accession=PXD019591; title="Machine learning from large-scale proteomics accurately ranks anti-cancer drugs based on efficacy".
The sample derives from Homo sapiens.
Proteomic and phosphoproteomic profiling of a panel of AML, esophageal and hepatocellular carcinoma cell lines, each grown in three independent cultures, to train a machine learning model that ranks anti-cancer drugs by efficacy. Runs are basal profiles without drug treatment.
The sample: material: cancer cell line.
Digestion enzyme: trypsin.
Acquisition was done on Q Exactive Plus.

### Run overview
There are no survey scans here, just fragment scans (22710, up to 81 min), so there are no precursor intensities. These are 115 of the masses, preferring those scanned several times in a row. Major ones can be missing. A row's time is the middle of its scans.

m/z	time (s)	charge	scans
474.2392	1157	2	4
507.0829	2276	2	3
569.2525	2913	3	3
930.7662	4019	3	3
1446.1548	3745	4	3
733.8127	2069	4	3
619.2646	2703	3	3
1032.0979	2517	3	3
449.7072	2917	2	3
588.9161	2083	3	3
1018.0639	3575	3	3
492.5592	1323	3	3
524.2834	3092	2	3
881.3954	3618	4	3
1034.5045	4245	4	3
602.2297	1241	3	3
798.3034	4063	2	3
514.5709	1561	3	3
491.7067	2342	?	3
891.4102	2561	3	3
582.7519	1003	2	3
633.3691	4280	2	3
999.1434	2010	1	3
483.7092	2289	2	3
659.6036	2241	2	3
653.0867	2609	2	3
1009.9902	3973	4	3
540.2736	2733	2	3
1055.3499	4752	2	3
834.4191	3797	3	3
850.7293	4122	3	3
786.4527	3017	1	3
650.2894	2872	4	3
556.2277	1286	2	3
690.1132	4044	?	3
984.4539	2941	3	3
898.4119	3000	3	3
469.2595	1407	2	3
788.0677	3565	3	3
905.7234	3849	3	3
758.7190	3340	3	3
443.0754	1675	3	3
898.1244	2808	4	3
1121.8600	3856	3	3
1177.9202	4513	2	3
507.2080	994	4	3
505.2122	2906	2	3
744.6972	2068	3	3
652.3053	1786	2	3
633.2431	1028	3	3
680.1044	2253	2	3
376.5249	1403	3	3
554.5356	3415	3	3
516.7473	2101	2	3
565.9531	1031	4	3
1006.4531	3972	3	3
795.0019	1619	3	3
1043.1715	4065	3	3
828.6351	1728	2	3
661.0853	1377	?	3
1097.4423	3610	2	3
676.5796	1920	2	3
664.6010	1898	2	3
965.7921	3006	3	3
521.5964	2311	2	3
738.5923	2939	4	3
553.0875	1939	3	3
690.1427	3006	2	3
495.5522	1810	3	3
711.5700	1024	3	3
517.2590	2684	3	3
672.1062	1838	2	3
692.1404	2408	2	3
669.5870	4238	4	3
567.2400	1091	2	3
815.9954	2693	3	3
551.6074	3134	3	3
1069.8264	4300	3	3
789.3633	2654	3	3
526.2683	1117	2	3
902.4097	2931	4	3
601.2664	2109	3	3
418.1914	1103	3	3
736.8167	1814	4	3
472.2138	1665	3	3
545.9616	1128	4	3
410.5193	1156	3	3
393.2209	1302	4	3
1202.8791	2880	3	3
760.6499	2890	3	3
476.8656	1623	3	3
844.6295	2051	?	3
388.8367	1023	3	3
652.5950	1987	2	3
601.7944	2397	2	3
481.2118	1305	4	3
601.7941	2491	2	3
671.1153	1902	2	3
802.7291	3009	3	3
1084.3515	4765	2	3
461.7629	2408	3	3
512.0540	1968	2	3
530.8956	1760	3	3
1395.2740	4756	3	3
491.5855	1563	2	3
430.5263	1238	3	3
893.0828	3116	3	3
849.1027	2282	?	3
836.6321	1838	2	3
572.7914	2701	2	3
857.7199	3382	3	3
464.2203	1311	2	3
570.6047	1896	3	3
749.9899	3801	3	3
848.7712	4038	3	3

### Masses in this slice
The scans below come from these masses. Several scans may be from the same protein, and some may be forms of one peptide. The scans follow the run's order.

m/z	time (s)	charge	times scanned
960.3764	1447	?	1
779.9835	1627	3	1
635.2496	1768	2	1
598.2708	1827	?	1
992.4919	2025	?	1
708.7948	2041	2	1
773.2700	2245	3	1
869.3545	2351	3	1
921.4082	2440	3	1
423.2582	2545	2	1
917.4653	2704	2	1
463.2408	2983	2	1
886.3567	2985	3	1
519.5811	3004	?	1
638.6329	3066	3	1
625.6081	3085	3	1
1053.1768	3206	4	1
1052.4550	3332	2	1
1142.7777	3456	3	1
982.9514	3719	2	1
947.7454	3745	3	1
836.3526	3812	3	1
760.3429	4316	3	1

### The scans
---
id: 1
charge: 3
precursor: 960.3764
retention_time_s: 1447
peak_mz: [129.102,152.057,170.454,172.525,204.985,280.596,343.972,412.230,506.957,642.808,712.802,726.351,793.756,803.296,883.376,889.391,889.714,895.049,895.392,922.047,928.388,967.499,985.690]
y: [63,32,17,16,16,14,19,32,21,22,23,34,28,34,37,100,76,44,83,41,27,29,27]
Identified fragments:
| m/z | ion |
|---|---|
| 412.23 | y3 |
| 726.35 | y6 |
| 967.50 | y8 |
| 129.10 | y1-H2O |
| 803.30 | b8-H3PO4 |
Putative peptide: KSDGAC[Carbamidomethyl]DS[Phospho]PSSDKENSS[Phospho]QIAQDHQK
Certainty: 0.15
Runners-up: KSDGAC[Carbamidomethyl]DS[Phospho]PS[Phospho]SDKENSSQIAQDHQK - 0.10; KSDGAC[Carbamidomethyl]DS[Phospho]PSS[Phospho]DKENSSQIAQDHQK - 0.10; KSDGAC[Carbamidomethyl]DS[Phospho]PSSDKENS[Phospho]SQIAQDHQK - 0.10; other - 0.55
The fragments leave the site open.
Protein: Tyrosine-protein kinase BAZ1B (BAZ1B, Q9UIG0), if the peptide is right

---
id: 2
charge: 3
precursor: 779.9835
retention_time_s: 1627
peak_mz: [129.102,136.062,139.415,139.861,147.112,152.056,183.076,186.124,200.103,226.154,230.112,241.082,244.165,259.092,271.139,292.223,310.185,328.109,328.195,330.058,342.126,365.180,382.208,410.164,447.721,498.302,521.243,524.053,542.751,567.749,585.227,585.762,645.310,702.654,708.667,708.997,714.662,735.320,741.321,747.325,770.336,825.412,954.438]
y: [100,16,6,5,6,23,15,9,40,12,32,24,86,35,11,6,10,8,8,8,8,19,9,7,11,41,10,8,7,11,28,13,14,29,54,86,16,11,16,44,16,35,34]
Identified fragments:
| m/z | ion |
|---|---|
| 147.11 | y1 |
| 244.17 | y2 |
| 585.23 | y5 |
| 770.34 | y7 |
| 328.20 | b3 |
| 498.30 | b5 |
| 129.10 | y1-H2O |
| 226.15 | y2-H2O |
| 310.19 | b3-H2O |
| 382.21 | b4-NH3 |
| 825.41 | b8-H3PO4 |
| 954.44 | b9-H3PO4 |
| 747.33 | p-H3PO4³⁺ |
| 271.14 | internal AQA |
Putative peptide: KAQAVS[Phospho]EEEEEEEGKSSS[Phospho]PK
Certainty: 0.65
Runners-up: KAQAVS[Phospho]EEEEEEEGKS[Phospho]SSPK - 0.15; KAQAVS[Phospho]EEEEEEEGKSS[Phospho]SPK - 0.10
The fragments leave the site open.
Protein: ATP-dependent RNA helicase DDX24 (DDX24, Q9GZR7)

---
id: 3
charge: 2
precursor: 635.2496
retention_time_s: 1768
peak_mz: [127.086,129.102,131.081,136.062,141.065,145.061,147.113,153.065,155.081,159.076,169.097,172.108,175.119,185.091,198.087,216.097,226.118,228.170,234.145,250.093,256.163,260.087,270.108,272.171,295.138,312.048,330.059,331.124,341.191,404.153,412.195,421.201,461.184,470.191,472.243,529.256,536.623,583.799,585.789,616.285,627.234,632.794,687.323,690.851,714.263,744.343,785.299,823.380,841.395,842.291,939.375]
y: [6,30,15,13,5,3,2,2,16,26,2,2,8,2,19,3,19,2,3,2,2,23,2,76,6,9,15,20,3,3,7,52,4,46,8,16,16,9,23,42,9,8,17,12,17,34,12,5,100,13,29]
Identified fragments:
| m/z | ion |
|---|---|
| 175.12 | y1 |
| 272.17 | y2 |
| 627.23 | y5 |
| 714.26 | y6 |
| 785.30 | y7 |
| 939.38 | y9 |
| 470.19 | y9²⁺ |
| 159.08 | b2 |
| 216.10 | b3 |
| 331.12 | b4 |
| 341.19 | y3-H3PO4 |
| 529.26 | y5-H3PO4 |
| 616.29 | y6-H3PO4 |
| 687.32 | y7-H3PO4 |
| 744.34 | y8-H3PO4 |
| 841.40 | y9-H3PO4 |
| 421.20 | y9-H3PO4²⁺ |
| 461.18 | y9-H2O²⁺ |
| 141.07 | b2-H2O |
| 198.09 | b3-H2O |
| 131.08 | a2 |
| 127.09 | internal PG-CO |
| 145.06 | internal SG |
| 155.08 | internal PG |
| 226.12 | internal PGA |
| 260.09 | internal SGD |
| 270.11 | internal GDP |
Putative peptide: ASGDPGASGMS[Phospho]PR
Certainty: 0.99
Protein: Putative RNA-binding protein 15B (RBM15B, Q8NDT2)

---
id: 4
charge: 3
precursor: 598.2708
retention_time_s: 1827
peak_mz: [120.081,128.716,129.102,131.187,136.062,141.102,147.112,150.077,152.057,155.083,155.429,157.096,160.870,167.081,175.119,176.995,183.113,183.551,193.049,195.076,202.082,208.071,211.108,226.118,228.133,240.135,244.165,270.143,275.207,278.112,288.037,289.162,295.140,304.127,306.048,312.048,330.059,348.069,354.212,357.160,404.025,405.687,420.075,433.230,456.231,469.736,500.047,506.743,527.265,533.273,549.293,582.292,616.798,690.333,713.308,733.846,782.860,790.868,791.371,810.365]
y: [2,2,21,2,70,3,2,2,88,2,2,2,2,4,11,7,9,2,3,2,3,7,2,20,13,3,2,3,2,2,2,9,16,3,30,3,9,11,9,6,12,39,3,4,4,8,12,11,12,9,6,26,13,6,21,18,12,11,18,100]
Identified fragments:
| m/z | ion |
|---|---|
| 175.12 | y1 |
| 713.31 | y6 |
| 357.16 | y6²⁺ |
| 810.37 | y7 |
| 405.69 | y7²⁺ |
| 469.74 | y8²⁺ |
| 582.29 | y10²⁺ |
| 228.13 | b2 |
| 616.80 | y11-H2O²⁺ |
| 690.33 | y12-H2O²⁺ |
| 733.85 | y13-H3PO4²⁺ |
| 790.87 | y14-H3PO4²⁺ |
| 211.11 | b2-NH3 |
| 354.21 | internal PQK |
| 120.08 | Imm-F |
| 791.37 | y14-H3PO4²⁺ M+1 |
Putative peptide: INS[Phospho]FSPQKPPGHC[Carbamidomethyl]SR isolated at M+1
Certainty: 0.90
Protein: Fanconi anemia group J protein (BRIP1, Q9BX63)

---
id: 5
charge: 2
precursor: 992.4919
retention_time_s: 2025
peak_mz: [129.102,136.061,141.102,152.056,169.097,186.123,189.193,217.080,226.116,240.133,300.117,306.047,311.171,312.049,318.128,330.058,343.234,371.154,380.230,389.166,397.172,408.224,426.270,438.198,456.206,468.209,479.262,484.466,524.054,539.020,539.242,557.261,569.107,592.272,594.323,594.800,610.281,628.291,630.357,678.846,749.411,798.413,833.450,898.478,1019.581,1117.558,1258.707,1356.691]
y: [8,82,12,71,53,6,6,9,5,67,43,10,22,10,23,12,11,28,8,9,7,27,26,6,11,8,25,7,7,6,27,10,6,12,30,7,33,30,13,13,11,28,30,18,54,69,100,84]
Identified fragments:
| m/z | ion |
|---|---|
| 343.23 | y3 |
| 1117.56 | y10 |
| 594.80 | y11²⁺ |
| 1356.69 | y13 |
| 678.85 | y13²⁺ |
| 798.41 | y16²⁺ |
| 217.08 | b2 |
| 318.13 | b3 |
| 389.17 | b4 |
| 557.26 | b6 |
| 628.29 | b7 |
| 129.10 | y1-H2O |
| 426.27 | y4-H3PO4 |
| 1019.58 | y10-H3PO4 |
| 1258.71 | y13-H3PO4 |
| 749.41 | y16-H3PO4²⁺ |
| 300.12 | b3-H2O |
| 371.15 | b4-H2O |
| 468.21 | b5-H2O |
| 539.24 | b6-H2O |
| 610.28 | b7-H2O |
| 141.10 | internal AP-CO |
| 169.10 | internal AP |
| 240.13 | internal APA |
| 311.17 | internal APAA |
| 408.22 | internal PAAPA |
| 479.26 | internal PAAPAA |
| 594.32 | internal PAPAEK |
Putative peptide: SETAPAAPAAPAPAEKT[Phospho]PVK
Certainty: 0.90
Protein: Histone H1.4 (H1-4, P10412)

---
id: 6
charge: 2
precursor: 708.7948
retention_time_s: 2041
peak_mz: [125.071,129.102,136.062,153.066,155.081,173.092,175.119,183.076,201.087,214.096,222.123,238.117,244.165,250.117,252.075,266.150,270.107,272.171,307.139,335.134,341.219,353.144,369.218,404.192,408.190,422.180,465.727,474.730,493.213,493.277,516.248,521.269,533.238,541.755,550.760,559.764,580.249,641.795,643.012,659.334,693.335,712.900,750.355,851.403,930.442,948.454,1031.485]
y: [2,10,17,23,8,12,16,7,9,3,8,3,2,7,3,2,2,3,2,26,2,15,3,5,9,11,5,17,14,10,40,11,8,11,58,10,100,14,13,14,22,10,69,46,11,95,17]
Identified fragments:
| m/z | ion |
|---|---|
| 175.12 | y1 |
| 422.18 | y3 |
| 493.21 | y4 |
| 580.25 | y5 |
| 693.34 | y6 |
| 750.36 | y7 |
| 851.40 | y8 |
| 948.45 | y9 |
| 474.73 | y9²⁺ |
| 201.09 | b2 |
| 930.44 | y9-H2O |
| 465.73 | y9-H2O²⁺ |
| 1031.49 | y10-H3PO4 |
| 516.25 | y10-H3PO4²⁺ |
| 559.76 | y11-H3PO4²⁺ |
| 183.08 | b2-H2O |
| 270.11 | b3-H2O |
| 173.09 | a2 |
Putative peptide: EAST[Phospho]PTGISASC[Carbamidomethyl]R
Certainty: 0.99
Protein: Lamina-associated polypeptide 2, isoforms beta/gamma (TMPO, P42167)

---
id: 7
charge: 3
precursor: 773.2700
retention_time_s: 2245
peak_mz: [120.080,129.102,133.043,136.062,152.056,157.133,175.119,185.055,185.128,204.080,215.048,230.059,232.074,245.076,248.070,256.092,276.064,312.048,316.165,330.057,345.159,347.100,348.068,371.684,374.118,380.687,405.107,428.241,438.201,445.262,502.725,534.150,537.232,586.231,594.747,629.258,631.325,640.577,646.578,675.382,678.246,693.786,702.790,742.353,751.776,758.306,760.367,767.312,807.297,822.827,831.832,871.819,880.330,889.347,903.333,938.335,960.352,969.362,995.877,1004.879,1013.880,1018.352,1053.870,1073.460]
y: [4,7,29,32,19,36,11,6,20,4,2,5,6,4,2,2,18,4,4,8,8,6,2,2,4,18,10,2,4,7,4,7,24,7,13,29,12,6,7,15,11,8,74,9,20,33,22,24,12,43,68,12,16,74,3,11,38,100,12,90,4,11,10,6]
Identified fragments:
| m/z | ion |
|---|---|
| 175.12 | y1 |
| 445.26 | y4 |
| 631.33 | y6 |
| 316.17 | y6²⁺ |
| 760.37 | y7 |
| 380.69 | y7²⁺ |
| 438.20 | y8²⁺ |
| 502.73 | y9²⁺ |
| 185.13 | b2 |
| 345.16 | b3 |
| 428.24 | y4-NH3 |
| 742.35 | y7-H2O |
| 371.68 | y7-H2O²⁺ |
| 1073.46 | y10-H3PO4 |
| 537.23 | y10-H3PO4²⁺ |
| 594.75 | y11-H3PO4²⁺ |
| 678.25 | y12-H3PO4²⁺ |
| 751.78 | y13-H3PO4²⁺ |
| 938.34 | y16-H3PO4²⁺ |
| 1018.35 | y17-H3PO4²⁺ |
| 1053.87 | y18-H3PO4²⁺ |
| 157.13 | a2 |
| 347.10 | internal AC[Carbamidomethyl]D |
| 374.12 | internal DEE |
| 405.11 | internal C[Carbamidomethyl]DE |
| 534.15 | internal C[Carbamidomethyl]DEE |
| 120.08 | Imm-F |
| 133.04 | Imm-C(cam) |
Putative peptide: IAC[Carbamidomethyl]DEEFS[Phospho]DS[Phospho]EDEGEGGRR
Certainty: 0.99
Protein: Histone deacetylase 2 (HDAC2, Q92769)

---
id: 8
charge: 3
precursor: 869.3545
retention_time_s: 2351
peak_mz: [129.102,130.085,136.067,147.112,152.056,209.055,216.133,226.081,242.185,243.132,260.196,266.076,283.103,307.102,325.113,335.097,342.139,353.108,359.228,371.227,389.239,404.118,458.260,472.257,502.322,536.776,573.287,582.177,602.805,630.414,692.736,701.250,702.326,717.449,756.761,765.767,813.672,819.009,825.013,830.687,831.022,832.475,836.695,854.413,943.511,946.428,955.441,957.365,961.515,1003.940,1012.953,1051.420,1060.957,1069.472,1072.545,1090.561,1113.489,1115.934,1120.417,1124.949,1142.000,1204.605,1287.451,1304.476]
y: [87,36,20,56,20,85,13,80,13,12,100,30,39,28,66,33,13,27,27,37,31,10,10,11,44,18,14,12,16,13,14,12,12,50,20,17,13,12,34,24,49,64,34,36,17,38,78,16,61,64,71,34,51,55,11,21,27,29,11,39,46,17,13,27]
Identified fragments:
| m/z | ion |
|---|---|
| 147.11 | y1 |
| 260.20 | y2 |
| 389.24 | y3 |
| 502.32 | y4 |
| 630.41 | y5 |
| 717.45 | y6 |
| 359.23 | y6²⁺ |
| 832.48 | y7 |
| 961.52 | y8 |
| 1090.56 | y9 |
| 1204.61 | y10 |
| 602.81 | y10²⁺ |
| 226.08 | b2 |
| 283.10 | b3 |
| 957.37 | b9 |
| 1120.42 | b10 |
| 129.10 | y1-H2O |
| 130.09 | y1-NH3 |
| 242.19 | y2-H2O |
| 371.23 | y3-H2O |
| 943.51 | y8-H2O |
| 472.26 | y8-H2O²⁺ |
| 1072.55 | y9-H2O |
| 536.78 | y9-H2O²⁺ |
| 854.41 | y14-H3PO4²⁺ |
| 955.44 | y16-H3PO4²⁺ |
| 1012.95 | y17-H3PO4²⁺ |
| 1113.49 | y19-H3PO4²⁺ |
| 1142.00 | y20-H3PO4²⁺ |
| 209.06 | b2-NH3 |
| 266.08 | b3-NH3 |
| 353.11 | b4-NH3 |
| 582.18 | b6-NH3 |
| 1304.48 | b12-H3PO4 |
| 1124.95 | b20-H3PO4²⁺ |
| 836.70 | p-H3PO4³⁺ |
| 216.13 | internal SK |
| 243.13 | internal IE |
| 458.26 | internal SKIE |
Putative peptide: [Gln->pyro-Glu]-QNGSNDSDRYS[Phospho]DNEEDSKIELK
Certainty: 0.99
Protein: Lamina-associated polypeptide 2, isoforms beta/gamma (TMPO, P42167)

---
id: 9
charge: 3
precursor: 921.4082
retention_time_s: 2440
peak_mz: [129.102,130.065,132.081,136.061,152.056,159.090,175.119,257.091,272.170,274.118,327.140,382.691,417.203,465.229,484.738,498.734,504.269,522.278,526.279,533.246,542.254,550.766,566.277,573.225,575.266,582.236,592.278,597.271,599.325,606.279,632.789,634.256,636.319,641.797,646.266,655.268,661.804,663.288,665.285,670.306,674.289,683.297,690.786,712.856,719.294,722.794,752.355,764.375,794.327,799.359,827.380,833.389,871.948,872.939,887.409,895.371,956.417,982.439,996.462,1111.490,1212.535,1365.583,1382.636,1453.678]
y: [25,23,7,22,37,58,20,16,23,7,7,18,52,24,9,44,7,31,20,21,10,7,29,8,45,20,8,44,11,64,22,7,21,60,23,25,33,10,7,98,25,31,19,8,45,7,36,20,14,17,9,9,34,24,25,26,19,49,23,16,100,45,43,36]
Identified fragments:
| m/z | ion |
|---|---|
| 465.23 | y5 |
| 566.28 | y6 |
| 752.36 | y7 |
| 982.44 | y9 |
| 1111.49 | y10 |
| 1212.54 | y11 |
| 1382.64 | y13 |
| 1453.68 | y14 |
| 522.28 | b4 |
| 636.32 | b5 |
| 764.38 | b6 |
| 382.69 | b6²⁺ |
| 655.27 | b10²⁺ |
| 690.79 | b11²⁺ |
| 719.29 | b12²⁺ |
| 129.10 | y1-H2O |
| 504.27 | b4-H2O |
| 417.20 | b7-H3PO4²⁺ |
| 996.46 | b8-H3PO4 |
| 498.73 | b8-H3PO4²⁺ |
| 542.25 | b9-H3PO4²⁺ |
| 582.24 | b9-H2O²⁺ |
| 606.28 | b10-H3PO4²⁺ |
| 646.27 | b10-H2O²⁺ |
| 641.80 | b11-H3PO4²⁺ |
| 670.31 | b12-H3PO4²⁺ |
| 159.09 | Imm-W |
Putative peptide: RVEHNQS[Phospho]YSQAGITETEWTSGSSK
Certainty: 0.99
Protein: Lamina-associated polypeptide 2, isoforms beta/gamma (TMPO, P42167)

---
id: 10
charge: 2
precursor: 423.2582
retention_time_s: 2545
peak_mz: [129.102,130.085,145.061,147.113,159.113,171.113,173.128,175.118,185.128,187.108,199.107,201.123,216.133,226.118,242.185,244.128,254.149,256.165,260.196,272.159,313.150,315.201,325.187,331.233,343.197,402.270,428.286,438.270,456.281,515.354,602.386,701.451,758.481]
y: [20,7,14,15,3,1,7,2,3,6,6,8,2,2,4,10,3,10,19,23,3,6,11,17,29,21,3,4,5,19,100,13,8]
Identified fragments:
| m/z | ion |
|---|---|
| 147.11 | y1 |
| 260.20 | y2 |
| 331.23 | y3 |
| 402.27 | y4 |
| 515.35 | y5 |
| 602.39 | y6 |
| 701.45 | y7 |
| 758.48 | y8 |
| 145.06 | b2 |
| 244.13 | b3 |
| 129.10 | y1-H2O |
| 130.09 | y1-NH3 |
| 242.19 | y2-H2O |
| 226.12 | b3-H2O |
| 313.15 | b4-H2O |
| 216.13 | a3 |
| 159.11 | internal VS-CO |
| 173.13 | internal SL-CO |
| 185.13 | internal LA |
| 187.11 | internal VS |
| 201.12 | internal SL |
| 254.15 | internal SLA-H2O |
| 256.17 | internal LAA |
| 272.16 | internal SLA |
| 343.20 | internal SLAA |
Putative peptide: SGVSLAALK
Certainty: 0.99
Protein: Histone H1.4 (H1-4, P10412) (or a close relative)

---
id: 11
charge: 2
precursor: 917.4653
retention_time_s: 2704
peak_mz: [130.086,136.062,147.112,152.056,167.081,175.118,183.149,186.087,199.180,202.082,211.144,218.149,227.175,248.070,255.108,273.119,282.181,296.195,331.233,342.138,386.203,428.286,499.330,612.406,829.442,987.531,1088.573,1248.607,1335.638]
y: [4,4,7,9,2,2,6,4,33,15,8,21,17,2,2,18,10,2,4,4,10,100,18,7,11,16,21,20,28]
Identified fragments:
| m/z | ion |
|---|---|
| 147.11 | y1 |
| 218.15 | y2 |
| 331.23 | y3 |
| 428.29 | y4 |
| 612.41 | y6 |
| 987.53 | y9 |
| 1088.57 | y10 |
| 1248.61 | y11 |
| 1335.64 | y12 |
| 227.18 | b2 |
| 130.09 | y1-NH3 |
| 296.20 | b3-H2O |
| 199.18 | a2 |
| 183.15 | internal PL-CO |
| 186.09 | internal NA |
| 202.08 | internal SN |
| 211.14 | internal PL |
| 248.07 | internal SC[Carbamidomethyl] |
| 255.11 | internal SNA-H2O |
| 273.12 | internal SNA |
| 282.18 | internal LAP |
| 386.20 | internal ISNA |
Putative peptide: IISNASC[Carbamidomethyl]TTNC[Carbamidomethyl]LAPLAK
Certainty: 0.99
Protein: Glyceraldehyde-3-phosphate dehydrogenase (GAPDH, P04406)

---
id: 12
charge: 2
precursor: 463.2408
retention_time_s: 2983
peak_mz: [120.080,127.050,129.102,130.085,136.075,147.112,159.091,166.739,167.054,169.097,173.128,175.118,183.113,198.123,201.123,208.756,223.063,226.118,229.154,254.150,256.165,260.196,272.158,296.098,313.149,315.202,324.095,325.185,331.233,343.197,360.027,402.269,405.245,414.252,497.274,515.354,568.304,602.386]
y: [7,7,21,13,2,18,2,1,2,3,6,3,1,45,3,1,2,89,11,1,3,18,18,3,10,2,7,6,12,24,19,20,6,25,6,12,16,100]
Against scan 10, this peptide measures about 79.97 Da heavier. The peaks in common include scan 10's y1, y2, y3, y4, y5 and y6. Moved by the same mass: scan 10's b3 to 324.10.
Identified fragments:
| m/z | ion |
|---|---|
| 147.11 | y1 |
| 260.20 | y2 |
| 331.23 | y3 |
| 402.27 | y4 |
| 515.35 | y5 |
| 602.39 | y6 |
| 324.10 | b3 |
| 129.10 | y1-H2O |
| 130.09 | y1-NH3 |
| 127.05 | b2-H3PO4 |
| 226.12 | b3-H3PO4 |
| 313.15 | b4-H3PO4 |
| 497.27 | b6-H3PO4 |
| 568.30 | b7-H3PO4 |
| 296.10 | a3 |
| 414.25 | p-H3PO4²⁺ |
| 173.13 | internal SL-CO |
| 183.11 | internal SL-H2O |
| 201.12 | internal SL |
| 254.15 | internal SLA-H2O |
| 256.17 | internal LAA |
| 272.16 | internal SLA |
| 343.20 | internal SLAA |
Putative peptide: S[Phospho]GVSLAALK
Certainty: 0.99
Protein: Histone H1.4 (H1-4, P10412) (or a close relative)

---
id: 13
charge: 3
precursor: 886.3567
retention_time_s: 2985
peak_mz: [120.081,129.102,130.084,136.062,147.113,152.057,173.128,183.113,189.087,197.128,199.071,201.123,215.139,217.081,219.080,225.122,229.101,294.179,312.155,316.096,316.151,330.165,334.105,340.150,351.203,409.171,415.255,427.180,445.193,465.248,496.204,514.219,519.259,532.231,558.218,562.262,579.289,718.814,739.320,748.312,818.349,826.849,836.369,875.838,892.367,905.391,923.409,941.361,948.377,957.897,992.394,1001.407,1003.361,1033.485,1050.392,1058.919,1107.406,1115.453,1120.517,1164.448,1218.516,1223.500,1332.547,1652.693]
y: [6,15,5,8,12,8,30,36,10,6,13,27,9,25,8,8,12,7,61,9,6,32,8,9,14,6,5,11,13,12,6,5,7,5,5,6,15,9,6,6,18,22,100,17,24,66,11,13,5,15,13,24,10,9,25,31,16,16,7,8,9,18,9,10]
Identified fragments:
| m/z | ion |
|---|---|
| 147.11 | y1 |
| 294.18 | y2 |
| 351.20 | y3 |
| 465.25 | y4 |
| 579.29 | y5 |
| 739.32 | y6 |
| 836.37 | y7 |
| 1003.36 | y8 |
| 1218.52 | y10 |
| 1332.55 | y11 |
| 875.84 | y15²⁺ |
| 941.36 | y16²⁺ |
| 1050.39 | y18²⁺ |
| 1164.45 | y20²⁺ |
| 201.12 | b2 |
| 330.17 | b3 |
| 129.10 | y1-H2O |
| 130.08 | y1-NH3 |
| 562.26 | y5-NH3 |
| 905.39 | y8-H3PO4 |
| 1033.49 | y9-H3PO4 |
| 1120.52 | y10-H3PO4 |
| 718.81 | y13-H3PO4²⁺ |
| 1652.69 | y15-H3PO4 |
| 826.85 | y15-H3PO4²⁺ |
| 892.37 | y16-H3PO4²⁺ |
| 957.90 | y17-H3PO4²⁺ |
| 1001.41 | y18-H3PO4²⁺ |
| 1058.92 | y19-H3PO4²⁺ |
| 1115.45 | y20-H3PO4²⁺ |
| 1223.50 | y22-H3PO4²⁺ |
| 183.11 | b2-H2O |
| 312.16 | b3-H2O |
| 173.13 | a2 |
| 189.09 | internal SE-CO |
| 199.07 | internal SE-H2O |
| 217.08 | internal SE |
| 219.08 | internal SM |
| 316.10 | internal DSM-H2O |
| 316.15 | internal LDS |
| 334.11 | internal DSM |
| 445.19 | internal SELD |
| 120.08 | Imm-F |
Putative peptide: ISELDSMMSESDNSKS[Phospho]PC[Carbamidomethyl]NNGFK
Certainty: 0.98
Protein: ORC ubiquitin ligase 1 (OBI1, Q5W0B1)

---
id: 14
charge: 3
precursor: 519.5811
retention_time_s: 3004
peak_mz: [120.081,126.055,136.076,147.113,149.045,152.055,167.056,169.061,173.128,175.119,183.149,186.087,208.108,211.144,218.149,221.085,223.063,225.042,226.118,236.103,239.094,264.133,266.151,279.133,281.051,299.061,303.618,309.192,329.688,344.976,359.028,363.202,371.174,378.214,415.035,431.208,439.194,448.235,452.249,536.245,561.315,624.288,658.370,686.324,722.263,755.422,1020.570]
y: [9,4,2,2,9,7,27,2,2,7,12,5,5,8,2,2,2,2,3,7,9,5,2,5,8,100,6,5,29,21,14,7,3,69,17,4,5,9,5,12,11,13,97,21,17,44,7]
Identified fragments:
| m/z | ion |
|---|---|
| 175.12 | y1 |
| 448.24 | y3 |
| 561.32 | y4 |
| 658.37 | y5 |
| 329.69 | y5²⁺ |
| 755.42 | y6 |
| 378.21 | y6²⁺ |
| 1020.57 | y9 |
| 686.32 | y12²⁺ |
| 186.09 | b2 |
| 431.21 | y3-NH3 |
| 169.06 | b2-NH3 |
| 439.19 | b5-H3PO4 |
| 536.25 | b6-H3PO4 |
| 183.15 | internal PI-CO |
| 211.14 | internal PI |
| 266.15 | internal PPA |
| 363.20 | internal PPPA |
| 371.17 | internal PIC[Carbamidomethyl] |
Putative peptide: GQSS[Phospho]PPPAPPIC[Carbamidomethyl]LR
Certainty: 0.85
Runners-up: GQS[Phospho]SPPPAPPIC[Carbamidomethyl]LR - 0.15
The fragments leave the site open.
Protein: WD repeat-containing protein 62 (WDR62, O43379)

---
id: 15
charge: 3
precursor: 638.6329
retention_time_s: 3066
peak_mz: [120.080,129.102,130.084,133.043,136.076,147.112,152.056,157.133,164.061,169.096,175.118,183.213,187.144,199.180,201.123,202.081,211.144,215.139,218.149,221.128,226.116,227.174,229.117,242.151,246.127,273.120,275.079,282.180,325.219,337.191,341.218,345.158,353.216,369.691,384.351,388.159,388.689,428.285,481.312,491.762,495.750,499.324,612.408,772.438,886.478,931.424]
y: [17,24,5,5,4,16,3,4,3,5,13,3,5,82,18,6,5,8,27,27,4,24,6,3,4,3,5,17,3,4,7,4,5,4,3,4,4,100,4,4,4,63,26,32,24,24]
Relative to scan 11, the neutral mass is about 79.96 Da heavier. Recurring here: scan 11's b2, y1, y2, y4 and y6.
Identified fragments:
| m/z | ion |
|---|---|
| 147.11 | y1 |
| 218.15 | y2 |
| 428.29 | y4 |
| 499.32 | y5 |
| 612.41 | y6 |
| 772.44 | y7 |
| 886.48 | y8 |
| 227.17 | b2 |
| 129.10 | y1-H2O |
| 130.08 | y1-NH3 |
| 201.12 | y2-NH3 |
| 199.18 | a2 |
| 169.10 | internal AP |
| 202.08 | internal SN |
| 211.14 | internal PL |
| 273.12 | internal SNA |
| 275.08 | internal NC[Carbamidomethyl] |
| 282.18 | internal LAP |
| 345.16 | internal C[Carbamidomethyl]LA |
| 353.22 | internal APLA |
| 133.04 | Imm-C(cam) |
Putative peptide: IISNAS[Phospho]C[Carbamidomethyl]TTNC[Carbamidomethyl]LAPLAK
Certainty: 0.55
Runners-up: IIS[Phospho]NASC[Carbamidomethyl]TTNC[Carbamidomethyl]LAPLAK - 0.25; IISNASC[Carbamidomethyl]T[Phospho]TNC[Carbamidomethyl]LAPLAK - 0.15
The fragments leave the site open.
Protein: Glyceraldehyde-3-phosphate dehydrogenase (GAPDH, P04406)

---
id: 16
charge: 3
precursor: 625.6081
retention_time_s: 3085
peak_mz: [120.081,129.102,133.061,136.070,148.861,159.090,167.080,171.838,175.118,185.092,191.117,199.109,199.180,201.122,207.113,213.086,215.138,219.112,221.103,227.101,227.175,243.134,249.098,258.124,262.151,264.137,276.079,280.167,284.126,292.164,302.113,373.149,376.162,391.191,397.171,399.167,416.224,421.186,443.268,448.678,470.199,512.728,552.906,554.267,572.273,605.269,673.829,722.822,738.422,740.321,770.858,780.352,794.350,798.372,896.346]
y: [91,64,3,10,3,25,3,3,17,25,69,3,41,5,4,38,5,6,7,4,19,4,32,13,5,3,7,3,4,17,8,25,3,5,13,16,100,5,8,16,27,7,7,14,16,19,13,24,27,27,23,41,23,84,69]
Identified fragments:
| m/z | ion |
|---|---|
| 175.12 | y1 |
| 262.15 | y2 |
| 416.22 | y4 |
| 896.35 | y8 |
| 448.68 | y8²⁺ |
| 512.73 | y9²⁺ |
| 722.82 | y12²⁺ |
| 552.91 | y14³⁺ |
| 219.11 | b2 |
| 572.27 | y6-H3PO4 |
| 798.37 | y8-H3PO4 |
| 673.83 | y12-H3PO4²⁺ |
| 191.12 | a2 |
| 185.09 | internal PD-CO |
| 199.11 | internal PE-CO |
| 213.09 | internal PD |
| 227.10 | internal PE |
| 258.12 | internal WA |
| 292.16 | internal YK |
| 302.11 | internal DW |
| 373.15 | internal DWA |
| 399.17 | internal PDW |
| 421.19 | internal WAY |
| 470.20 | internal PDWA |
| 120.08 | Imm-F |
| 159.09 | Imm-W |
Putative peptide: AFPDWAYKPESS[Phospho]PGSR
Certainty: 0.80
Runners-up: AFPDWAYKPES[Phospho]SPGSR - 0.20
The fragments leave the site open.
Protein: ETS domain-containing transcription factor ERF (ERF, P50548) (or a close relative)

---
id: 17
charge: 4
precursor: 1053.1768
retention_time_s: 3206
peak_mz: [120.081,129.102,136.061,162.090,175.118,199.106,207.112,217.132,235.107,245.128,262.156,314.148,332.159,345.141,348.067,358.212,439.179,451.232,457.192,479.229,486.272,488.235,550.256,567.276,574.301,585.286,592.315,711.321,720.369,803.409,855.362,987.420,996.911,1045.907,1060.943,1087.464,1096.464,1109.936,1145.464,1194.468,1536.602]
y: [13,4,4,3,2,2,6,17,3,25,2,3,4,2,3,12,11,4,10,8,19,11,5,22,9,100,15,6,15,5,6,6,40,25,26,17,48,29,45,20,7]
Identified fragments:
| m/z | ion |
|---|---|
| 488.24 | y4 |
| 585.29 | y5 |
| 235.11 | b2 |
| 332.16 | b3 |
| 479.23 | b4 |
| 592.32 | b5 |
| 720.37 | b6 |
| 129.10 | y1-H2O |
| 567.28 | y5-H2O |
| 1045.91 | y19-H3PO4²⁺ |
| 1109.94 | y21-H3PO4²⁺ |
| 1145.46 | y22-H3PO4²⁺ |
| 314.15 | b3-H2O |
| 574.30 | b5-H2O |
| 803.41 | b7-H2O |
| 207.11 | a2 |
| 451.23 | a4 |
| 217.13 | internal PF-CO |
| 245.13 | internal PF |
| 345.14 | internal TQD |
| 358.21 | internal PFL |
| 439.18 | internal PPED |
| 486.27 | internal PFLQ |
| 120.08 | Imm-F |
Putative peptide: FSPFLQTAEDNTQDEVAGAPADHHGPS[Phospho]DEEQGS[Phospho]PPEDK
Certainty: 0.90
Protein: Ras-responsive element-binding protein 1 (RREB1, Q92766)

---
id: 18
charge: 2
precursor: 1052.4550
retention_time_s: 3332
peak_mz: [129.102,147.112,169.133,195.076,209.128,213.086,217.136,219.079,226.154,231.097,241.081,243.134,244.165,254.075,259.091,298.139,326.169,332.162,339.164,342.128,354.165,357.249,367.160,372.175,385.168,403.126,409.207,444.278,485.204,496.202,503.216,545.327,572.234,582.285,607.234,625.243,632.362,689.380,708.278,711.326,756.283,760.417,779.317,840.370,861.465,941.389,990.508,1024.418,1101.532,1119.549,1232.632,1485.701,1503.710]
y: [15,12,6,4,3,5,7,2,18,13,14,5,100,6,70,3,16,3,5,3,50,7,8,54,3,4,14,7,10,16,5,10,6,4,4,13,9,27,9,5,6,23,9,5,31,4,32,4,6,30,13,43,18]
Identified fragments:
| m/z | ion |
|---|---|
| 147.11 | y1 |
| 244.17 | y2 |
| 357.25 | y3 |
| 444.28 | y4 |
| 545.33 | y5 |
| 632.36 | y6 |
| 689.38 | y7 |
| 760.42 | y8 |
| 861.47 | y9 |
| 990.51 | y10 |
| 1119.55 | y11 |
| 1232.63 | y12 |
| 259.09 | b2 |
| 372.18 | b3 |
| 503.22 | b4 |
| 129.10 | y1-H2O |
| 226.15 | y2-H2O |
| 1101.53 | y11-H2O |
| 1503.71 | y15-H3PO4 |
| 241.08 | b2-H2O |
| 354.17 | b3-H2O |
| 485.20 | b4-H2O |
| 572.23 | b5-H3PO4 |
| 231.10 | a2 |
| 243.13 | internal EL |
Putative peptide: EELMS[Phospho]SDLEETAGSTSIPK
Certainty: 0.55
Runners-up: EELMSS[Phospho]DLEETAGSTSIPK - 0.40
The fragments leave the site open.
Protein: Nucleolar protein 56 (NOP56, O00567)

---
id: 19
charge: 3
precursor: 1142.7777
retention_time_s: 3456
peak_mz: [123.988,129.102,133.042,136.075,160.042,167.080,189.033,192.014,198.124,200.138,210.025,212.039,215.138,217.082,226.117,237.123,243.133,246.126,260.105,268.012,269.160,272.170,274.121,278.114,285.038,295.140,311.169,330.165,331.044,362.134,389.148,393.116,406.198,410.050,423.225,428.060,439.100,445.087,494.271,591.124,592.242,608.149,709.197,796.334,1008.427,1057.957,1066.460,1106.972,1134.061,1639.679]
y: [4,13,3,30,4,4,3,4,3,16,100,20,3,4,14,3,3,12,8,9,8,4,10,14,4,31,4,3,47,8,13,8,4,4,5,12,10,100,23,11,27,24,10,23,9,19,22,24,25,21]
Identified fragments: none
Putative peptide: unassigned

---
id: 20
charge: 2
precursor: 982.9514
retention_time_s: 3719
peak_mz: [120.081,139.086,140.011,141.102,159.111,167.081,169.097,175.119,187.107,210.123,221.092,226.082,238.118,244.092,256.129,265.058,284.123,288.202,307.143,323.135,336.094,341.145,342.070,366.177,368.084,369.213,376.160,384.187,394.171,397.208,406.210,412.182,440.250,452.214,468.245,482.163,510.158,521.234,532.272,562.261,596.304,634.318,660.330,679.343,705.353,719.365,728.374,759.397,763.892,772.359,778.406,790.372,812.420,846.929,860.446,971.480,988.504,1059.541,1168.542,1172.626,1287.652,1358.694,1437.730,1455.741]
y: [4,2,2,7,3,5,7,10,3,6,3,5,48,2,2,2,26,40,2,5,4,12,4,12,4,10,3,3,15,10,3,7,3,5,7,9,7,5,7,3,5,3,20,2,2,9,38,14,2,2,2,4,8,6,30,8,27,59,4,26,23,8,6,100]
Identified fragments:
| m/z | ion |
|---|---|
| 175.12 | y1 |
| 288.20 | y2 |
| 532.27 | y4 |
| 660.33 | y5 |
| 759.40 | y6 |
| 860.45 | y7 |
| 988.50 | y8 |
| 1059.54 | y9 |
| 1172.63 | y10 |
| 1287.65 | y11 |
| 1358.69 | y12 |
| 1455.74 | y13 |
| 728.37 | y13²⁺ |
| 763.89 | y14²⁺ |
| 812.42 | y15²⁺ |
| 342.07 | b3 |
| 510.16 | b5 |
| 971.48 | y8-NH3 |
| 1437.73 | y13-H2O |
| 719.37 | y13-H2O²⁺ |
| 846.93 | y16-H3PO4²⁺ |
| 244.09 | b3-H3PO4 |
| 341.15 | b4-H3PO4 |
| 412.18 | b5-H3PO4 |
| 482.16 | a5 |
| 141.10 | internal PA-CO |
| 169.10 | internal PA |
| 265.06 | internal S[Phospho]P |
| 284.12 | internal PAD |
| 336.09 | internal S[Phospho]PA |
| 397.21 | internal PADI |
| 452.21 | internal PAPAD |
| 468.25 | internal PADIA |
| 596.30 | internal PADIAQ |
Putative peptide: SSS[Phospho]PAPADIAQTVQEDLR
Certainty: 0.95
Protein: Ras GTPase-activating protein-binding protein 1 (G3BP1, Q13283)

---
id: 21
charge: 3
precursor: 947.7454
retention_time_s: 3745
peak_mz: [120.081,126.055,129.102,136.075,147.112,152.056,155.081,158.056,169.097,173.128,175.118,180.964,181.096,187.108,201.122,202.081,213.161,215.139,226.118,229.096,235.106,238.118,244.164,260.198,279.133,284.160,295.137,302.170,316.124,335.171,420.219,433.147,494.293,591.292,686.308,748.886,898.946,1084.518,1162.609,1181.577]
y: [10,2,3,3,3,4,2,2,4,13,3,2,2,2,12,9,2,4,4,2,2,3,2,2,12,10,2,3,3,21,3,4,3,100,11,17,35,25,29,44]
Identified fragments:
| m/z | ion |
|---|---|
| 175.12 | y1 |
| 686.31 | y6 |
| 1084.52 | y10 |
| 1181.58 | y11 |
| 591.29 | y11²⁺ |
| 202.08 | b2 |
| 316.12 | b3 |
| 155.08 | internal PG |
| 173.13 | internal IS-CO |
| 201.12 | internal IS |
| 215.14 | internal TL |
| 284.16 | internal STL-H2O |
| 302.17 | internal STL |
| 120.08 | Imm-F |
| 136.08 | Imm-Y |
Putative peptide: NSNMSDEFISLS[Phospho]PGTPPSTLSSSSYR
Certainty: 0.50
Runners-up: NSNMSDEFIS[Phospho]LSPGTPPSTLSSSSYR - 0.05; other - 0.45
The fragments leave the site open.
Protein: BRCA1-associated RING domain protein 1 (BARD1, Q99728), if the peptide is right

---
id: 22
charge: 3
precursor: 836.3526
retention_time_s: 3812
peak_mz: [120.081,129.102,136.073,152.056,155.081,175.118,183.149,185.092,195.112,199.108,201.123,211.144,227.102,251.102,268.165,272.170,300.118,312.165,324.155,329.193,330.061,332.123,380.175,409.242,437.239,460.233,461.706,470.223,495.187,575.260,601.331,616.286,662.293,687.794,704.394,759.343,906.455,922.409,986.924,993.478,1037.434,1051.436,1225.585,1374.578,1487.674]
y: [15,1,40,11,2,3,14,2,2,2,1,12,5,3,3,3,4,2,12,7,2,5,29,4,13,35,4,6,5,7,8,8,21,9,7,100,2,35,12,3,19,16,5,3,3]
Identified fragments:
| m/z | ion |
|---|---|
| 175.12 | y1 |
| 272.17 | y2 |
| 329.19 | y3 |
| 460.23 | y4 |
| 575.26 | y5 |
| 662.29 | y6 |
| 759.34 | y7 |
| 380.18 | y7²⁺ |
| 922.41 | y8 |
| 461.71 | y8²⁺ |
| 1037.43 | y9 |
| 211.14 | b2 |
| 437.24 | b4 |
| 704.39 | b7 |
| 906.46 | b9 |
| 993.48 | b10 |
| 312.17 | y3-NH3 |
| 986.92 | y18-H3PO4²⁺ |
| 1051.44 | y19-H3PO4²⁺ |
| 1487.67 | b14-H3PO4 |
| 183.15 | a2 |
| 409.24 | a4 |
| 155.08 | internal PG |
| 185.09 | internal PS |
| 195.11 | internal PP |
| 199.11 | internal PE-CO |
| 201.12 | internal LS |
| 227.10 | internal PE |
| 251.10 | internal SY |
| 268.17 | internal PGL |
| 300.12 | internal PSD |
| 324.16 | internal PPE |
| 470.22 | internal PGLSD |
| 120.08 | Imm-F |
| 136.07 | Imm-Y |
Putative peptide: LPPEPGLSDSYS[Phospho]FDYPSDMGPR
Certainty: 0.80
Runners-up: LPPEPGLSDS[Phospho]YSFDYPSDMGPR - 0.15
The fragments leave the site open.
Protein: Isoform 2 of Ribonucleoprotein PTB-binding 1 (RAVER1, Q8IY67-2)

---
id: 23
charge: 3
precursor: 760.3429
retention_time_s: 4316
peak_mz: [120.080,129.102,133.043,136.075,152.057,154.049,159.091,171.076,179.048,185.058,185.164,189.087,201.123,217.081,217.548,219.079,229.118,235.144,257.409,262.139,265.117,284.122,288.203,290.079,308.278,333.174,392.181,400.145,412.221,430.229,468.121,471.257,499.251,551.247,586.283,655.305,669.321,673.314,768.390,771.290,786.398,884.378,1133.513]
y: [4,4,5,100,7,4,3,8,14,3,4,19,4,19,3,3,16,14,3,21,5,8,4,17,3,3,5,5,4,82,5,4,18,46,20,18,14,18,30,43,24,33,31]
Identified fragments:
| m/z | ion |
|---|---|
| 262.14 | y2 |
| 333.17 | y3 |
| 430.23 | y4 |
| 771.29 | y7 |
| 884.38 | y8 |
| 217.08 | b2 |
| 1133.51 | b12 |
| 129.10 | y1-H2O |
| 412.22 | y4-H2O |
| 499.25 | y5-H3PO4 |
| 586.28 | y6-H3PO4 |
| 673.31 | y7-H3PO4 |
| 786.40 | y8-H3PO4 |
| 400.15 | b5-H2O |
| 669.32 | b8-H2O |
| 189.09 | a2 |
| 201.12 | internal LS |
| 219.08 | internal SM |
| 229.12 | internal VE |
| 284.12 | internal PAD |
| 392.18 | internal VEY |
| 136.08 | Imm-Y |
Putative peptide: SESGGLGVSMVEYVLSSS[Phospho]PADK
Certainty: 0.90
Protein: Pumilio homolog 2 (PUM2, Q8TB72)

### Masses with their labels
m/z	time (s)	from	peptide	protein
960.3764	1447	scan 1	KSDGAC[Carbamidomethyl]DS[Phospho]PSSDKENSS[Phospho]QIAQDHQK (only a guess)	BAZ1B, if the peptide is right
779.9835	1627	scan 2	KAQAVS[Phospho]EEEEEEEGKSSS[Phospho]PK (site uncertain)	DDX24
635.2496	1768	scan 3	ASGDPGASGMS[Phospho]PR	RBM15B
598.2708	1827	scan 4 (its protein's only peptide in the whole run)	INS[Phospho]FSPQKPPGHC[Carbamidomethyl]SR isolated at M+1	BRIP1 (rests on one peptide)
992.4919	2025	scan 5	SETAPAAPAAPAPAEKT[Phospho]PVK	H1-4
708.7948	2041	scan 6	EAST[Phospho]PTGISASC[Carbamidomethyl]R	TMPO
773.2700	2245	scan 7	IAC[Carbamidomethyl]DEEFS[Phospho]DS[Phospho]EDEGEGGRR	HDAC2
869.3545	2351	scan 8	[Gln->pyro-Glu]-QNGSNDSDRYS[Phospho]DNEEDSKIELK	TMPO
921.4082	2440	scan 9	RVEHNQS[Phospho]YSQAGITETEWTSGSSK	TMPO
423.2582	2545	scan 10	SGVSLAALK	H1-4 (or a close relative)
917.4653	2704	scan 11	IISNASC[Carbamidomethyl]TTNC[Carbamidomethyl]LAPLAK	GAPDH
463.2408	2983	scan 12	S[Phospho]GVSLAALK	H1-4 (or a close relative)
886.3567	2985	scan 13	ISELDSMMSESDNSKS[Phospho]PC[Carbamidomethyl]NNGFK	OBI1
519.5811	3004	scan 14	GQSS[Phospho]PPPAPPIC[Carbamidomethyl]LR (site uncertain)	WDR62
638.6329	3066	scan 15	IISNAS[Phospho]C[Carbamidomethyl]TTNC[Carbamidomethyl]LAPLAK (site uncertain)	GAPDH
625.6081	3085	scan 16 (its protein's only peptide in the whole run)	AFPDWAYKPESS[Phospho]PGSR (site uncertain)	ERF (or a close relative) (rests on one peptide)
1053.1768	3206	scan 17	FSPFLQTAEDNTQDEVAGAPADHHGPS[Phospho]DEEQGS[Phospho]PPEDK	RREB1
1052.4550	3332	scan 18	EELMS[Phospho]SDLEETAGSTSIPK (site uncertain)	NOP56
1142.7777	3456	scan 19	unassigned	-
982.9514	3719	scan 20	SSS[Phospho]PAPADIAQTVQEDLR	G3BP1
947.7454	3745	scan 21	NSNMSDEFISLS[Phospho]PGTPPSTLSSSSYR (only a guess)	BARD1, if the peptide is right
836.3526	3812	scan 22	LPPEPGLSDSYS[Phospho]FDYPSDMGPR (site uncertain)	RAVER1
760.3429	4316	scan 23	SESGGLGVSMVEYVLSSS[Phospho]PADK	PUM2

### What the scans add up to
- Scans 5, 10 and 12: 2 peptides of Histone H1.4 (H1-4, P10412). These scans cover residues 2-21 and 55-63 of its 219 residues. 1 of the peptides could also come from a close relative.
- Scans 6, 8 and 9: 3 peptides of Lamina-associated polypeptide 2, isoforms beta/gamma (TMPO, P42167). These scans cover residues 174-195, 216-239 and 352-364 of its 454 residues.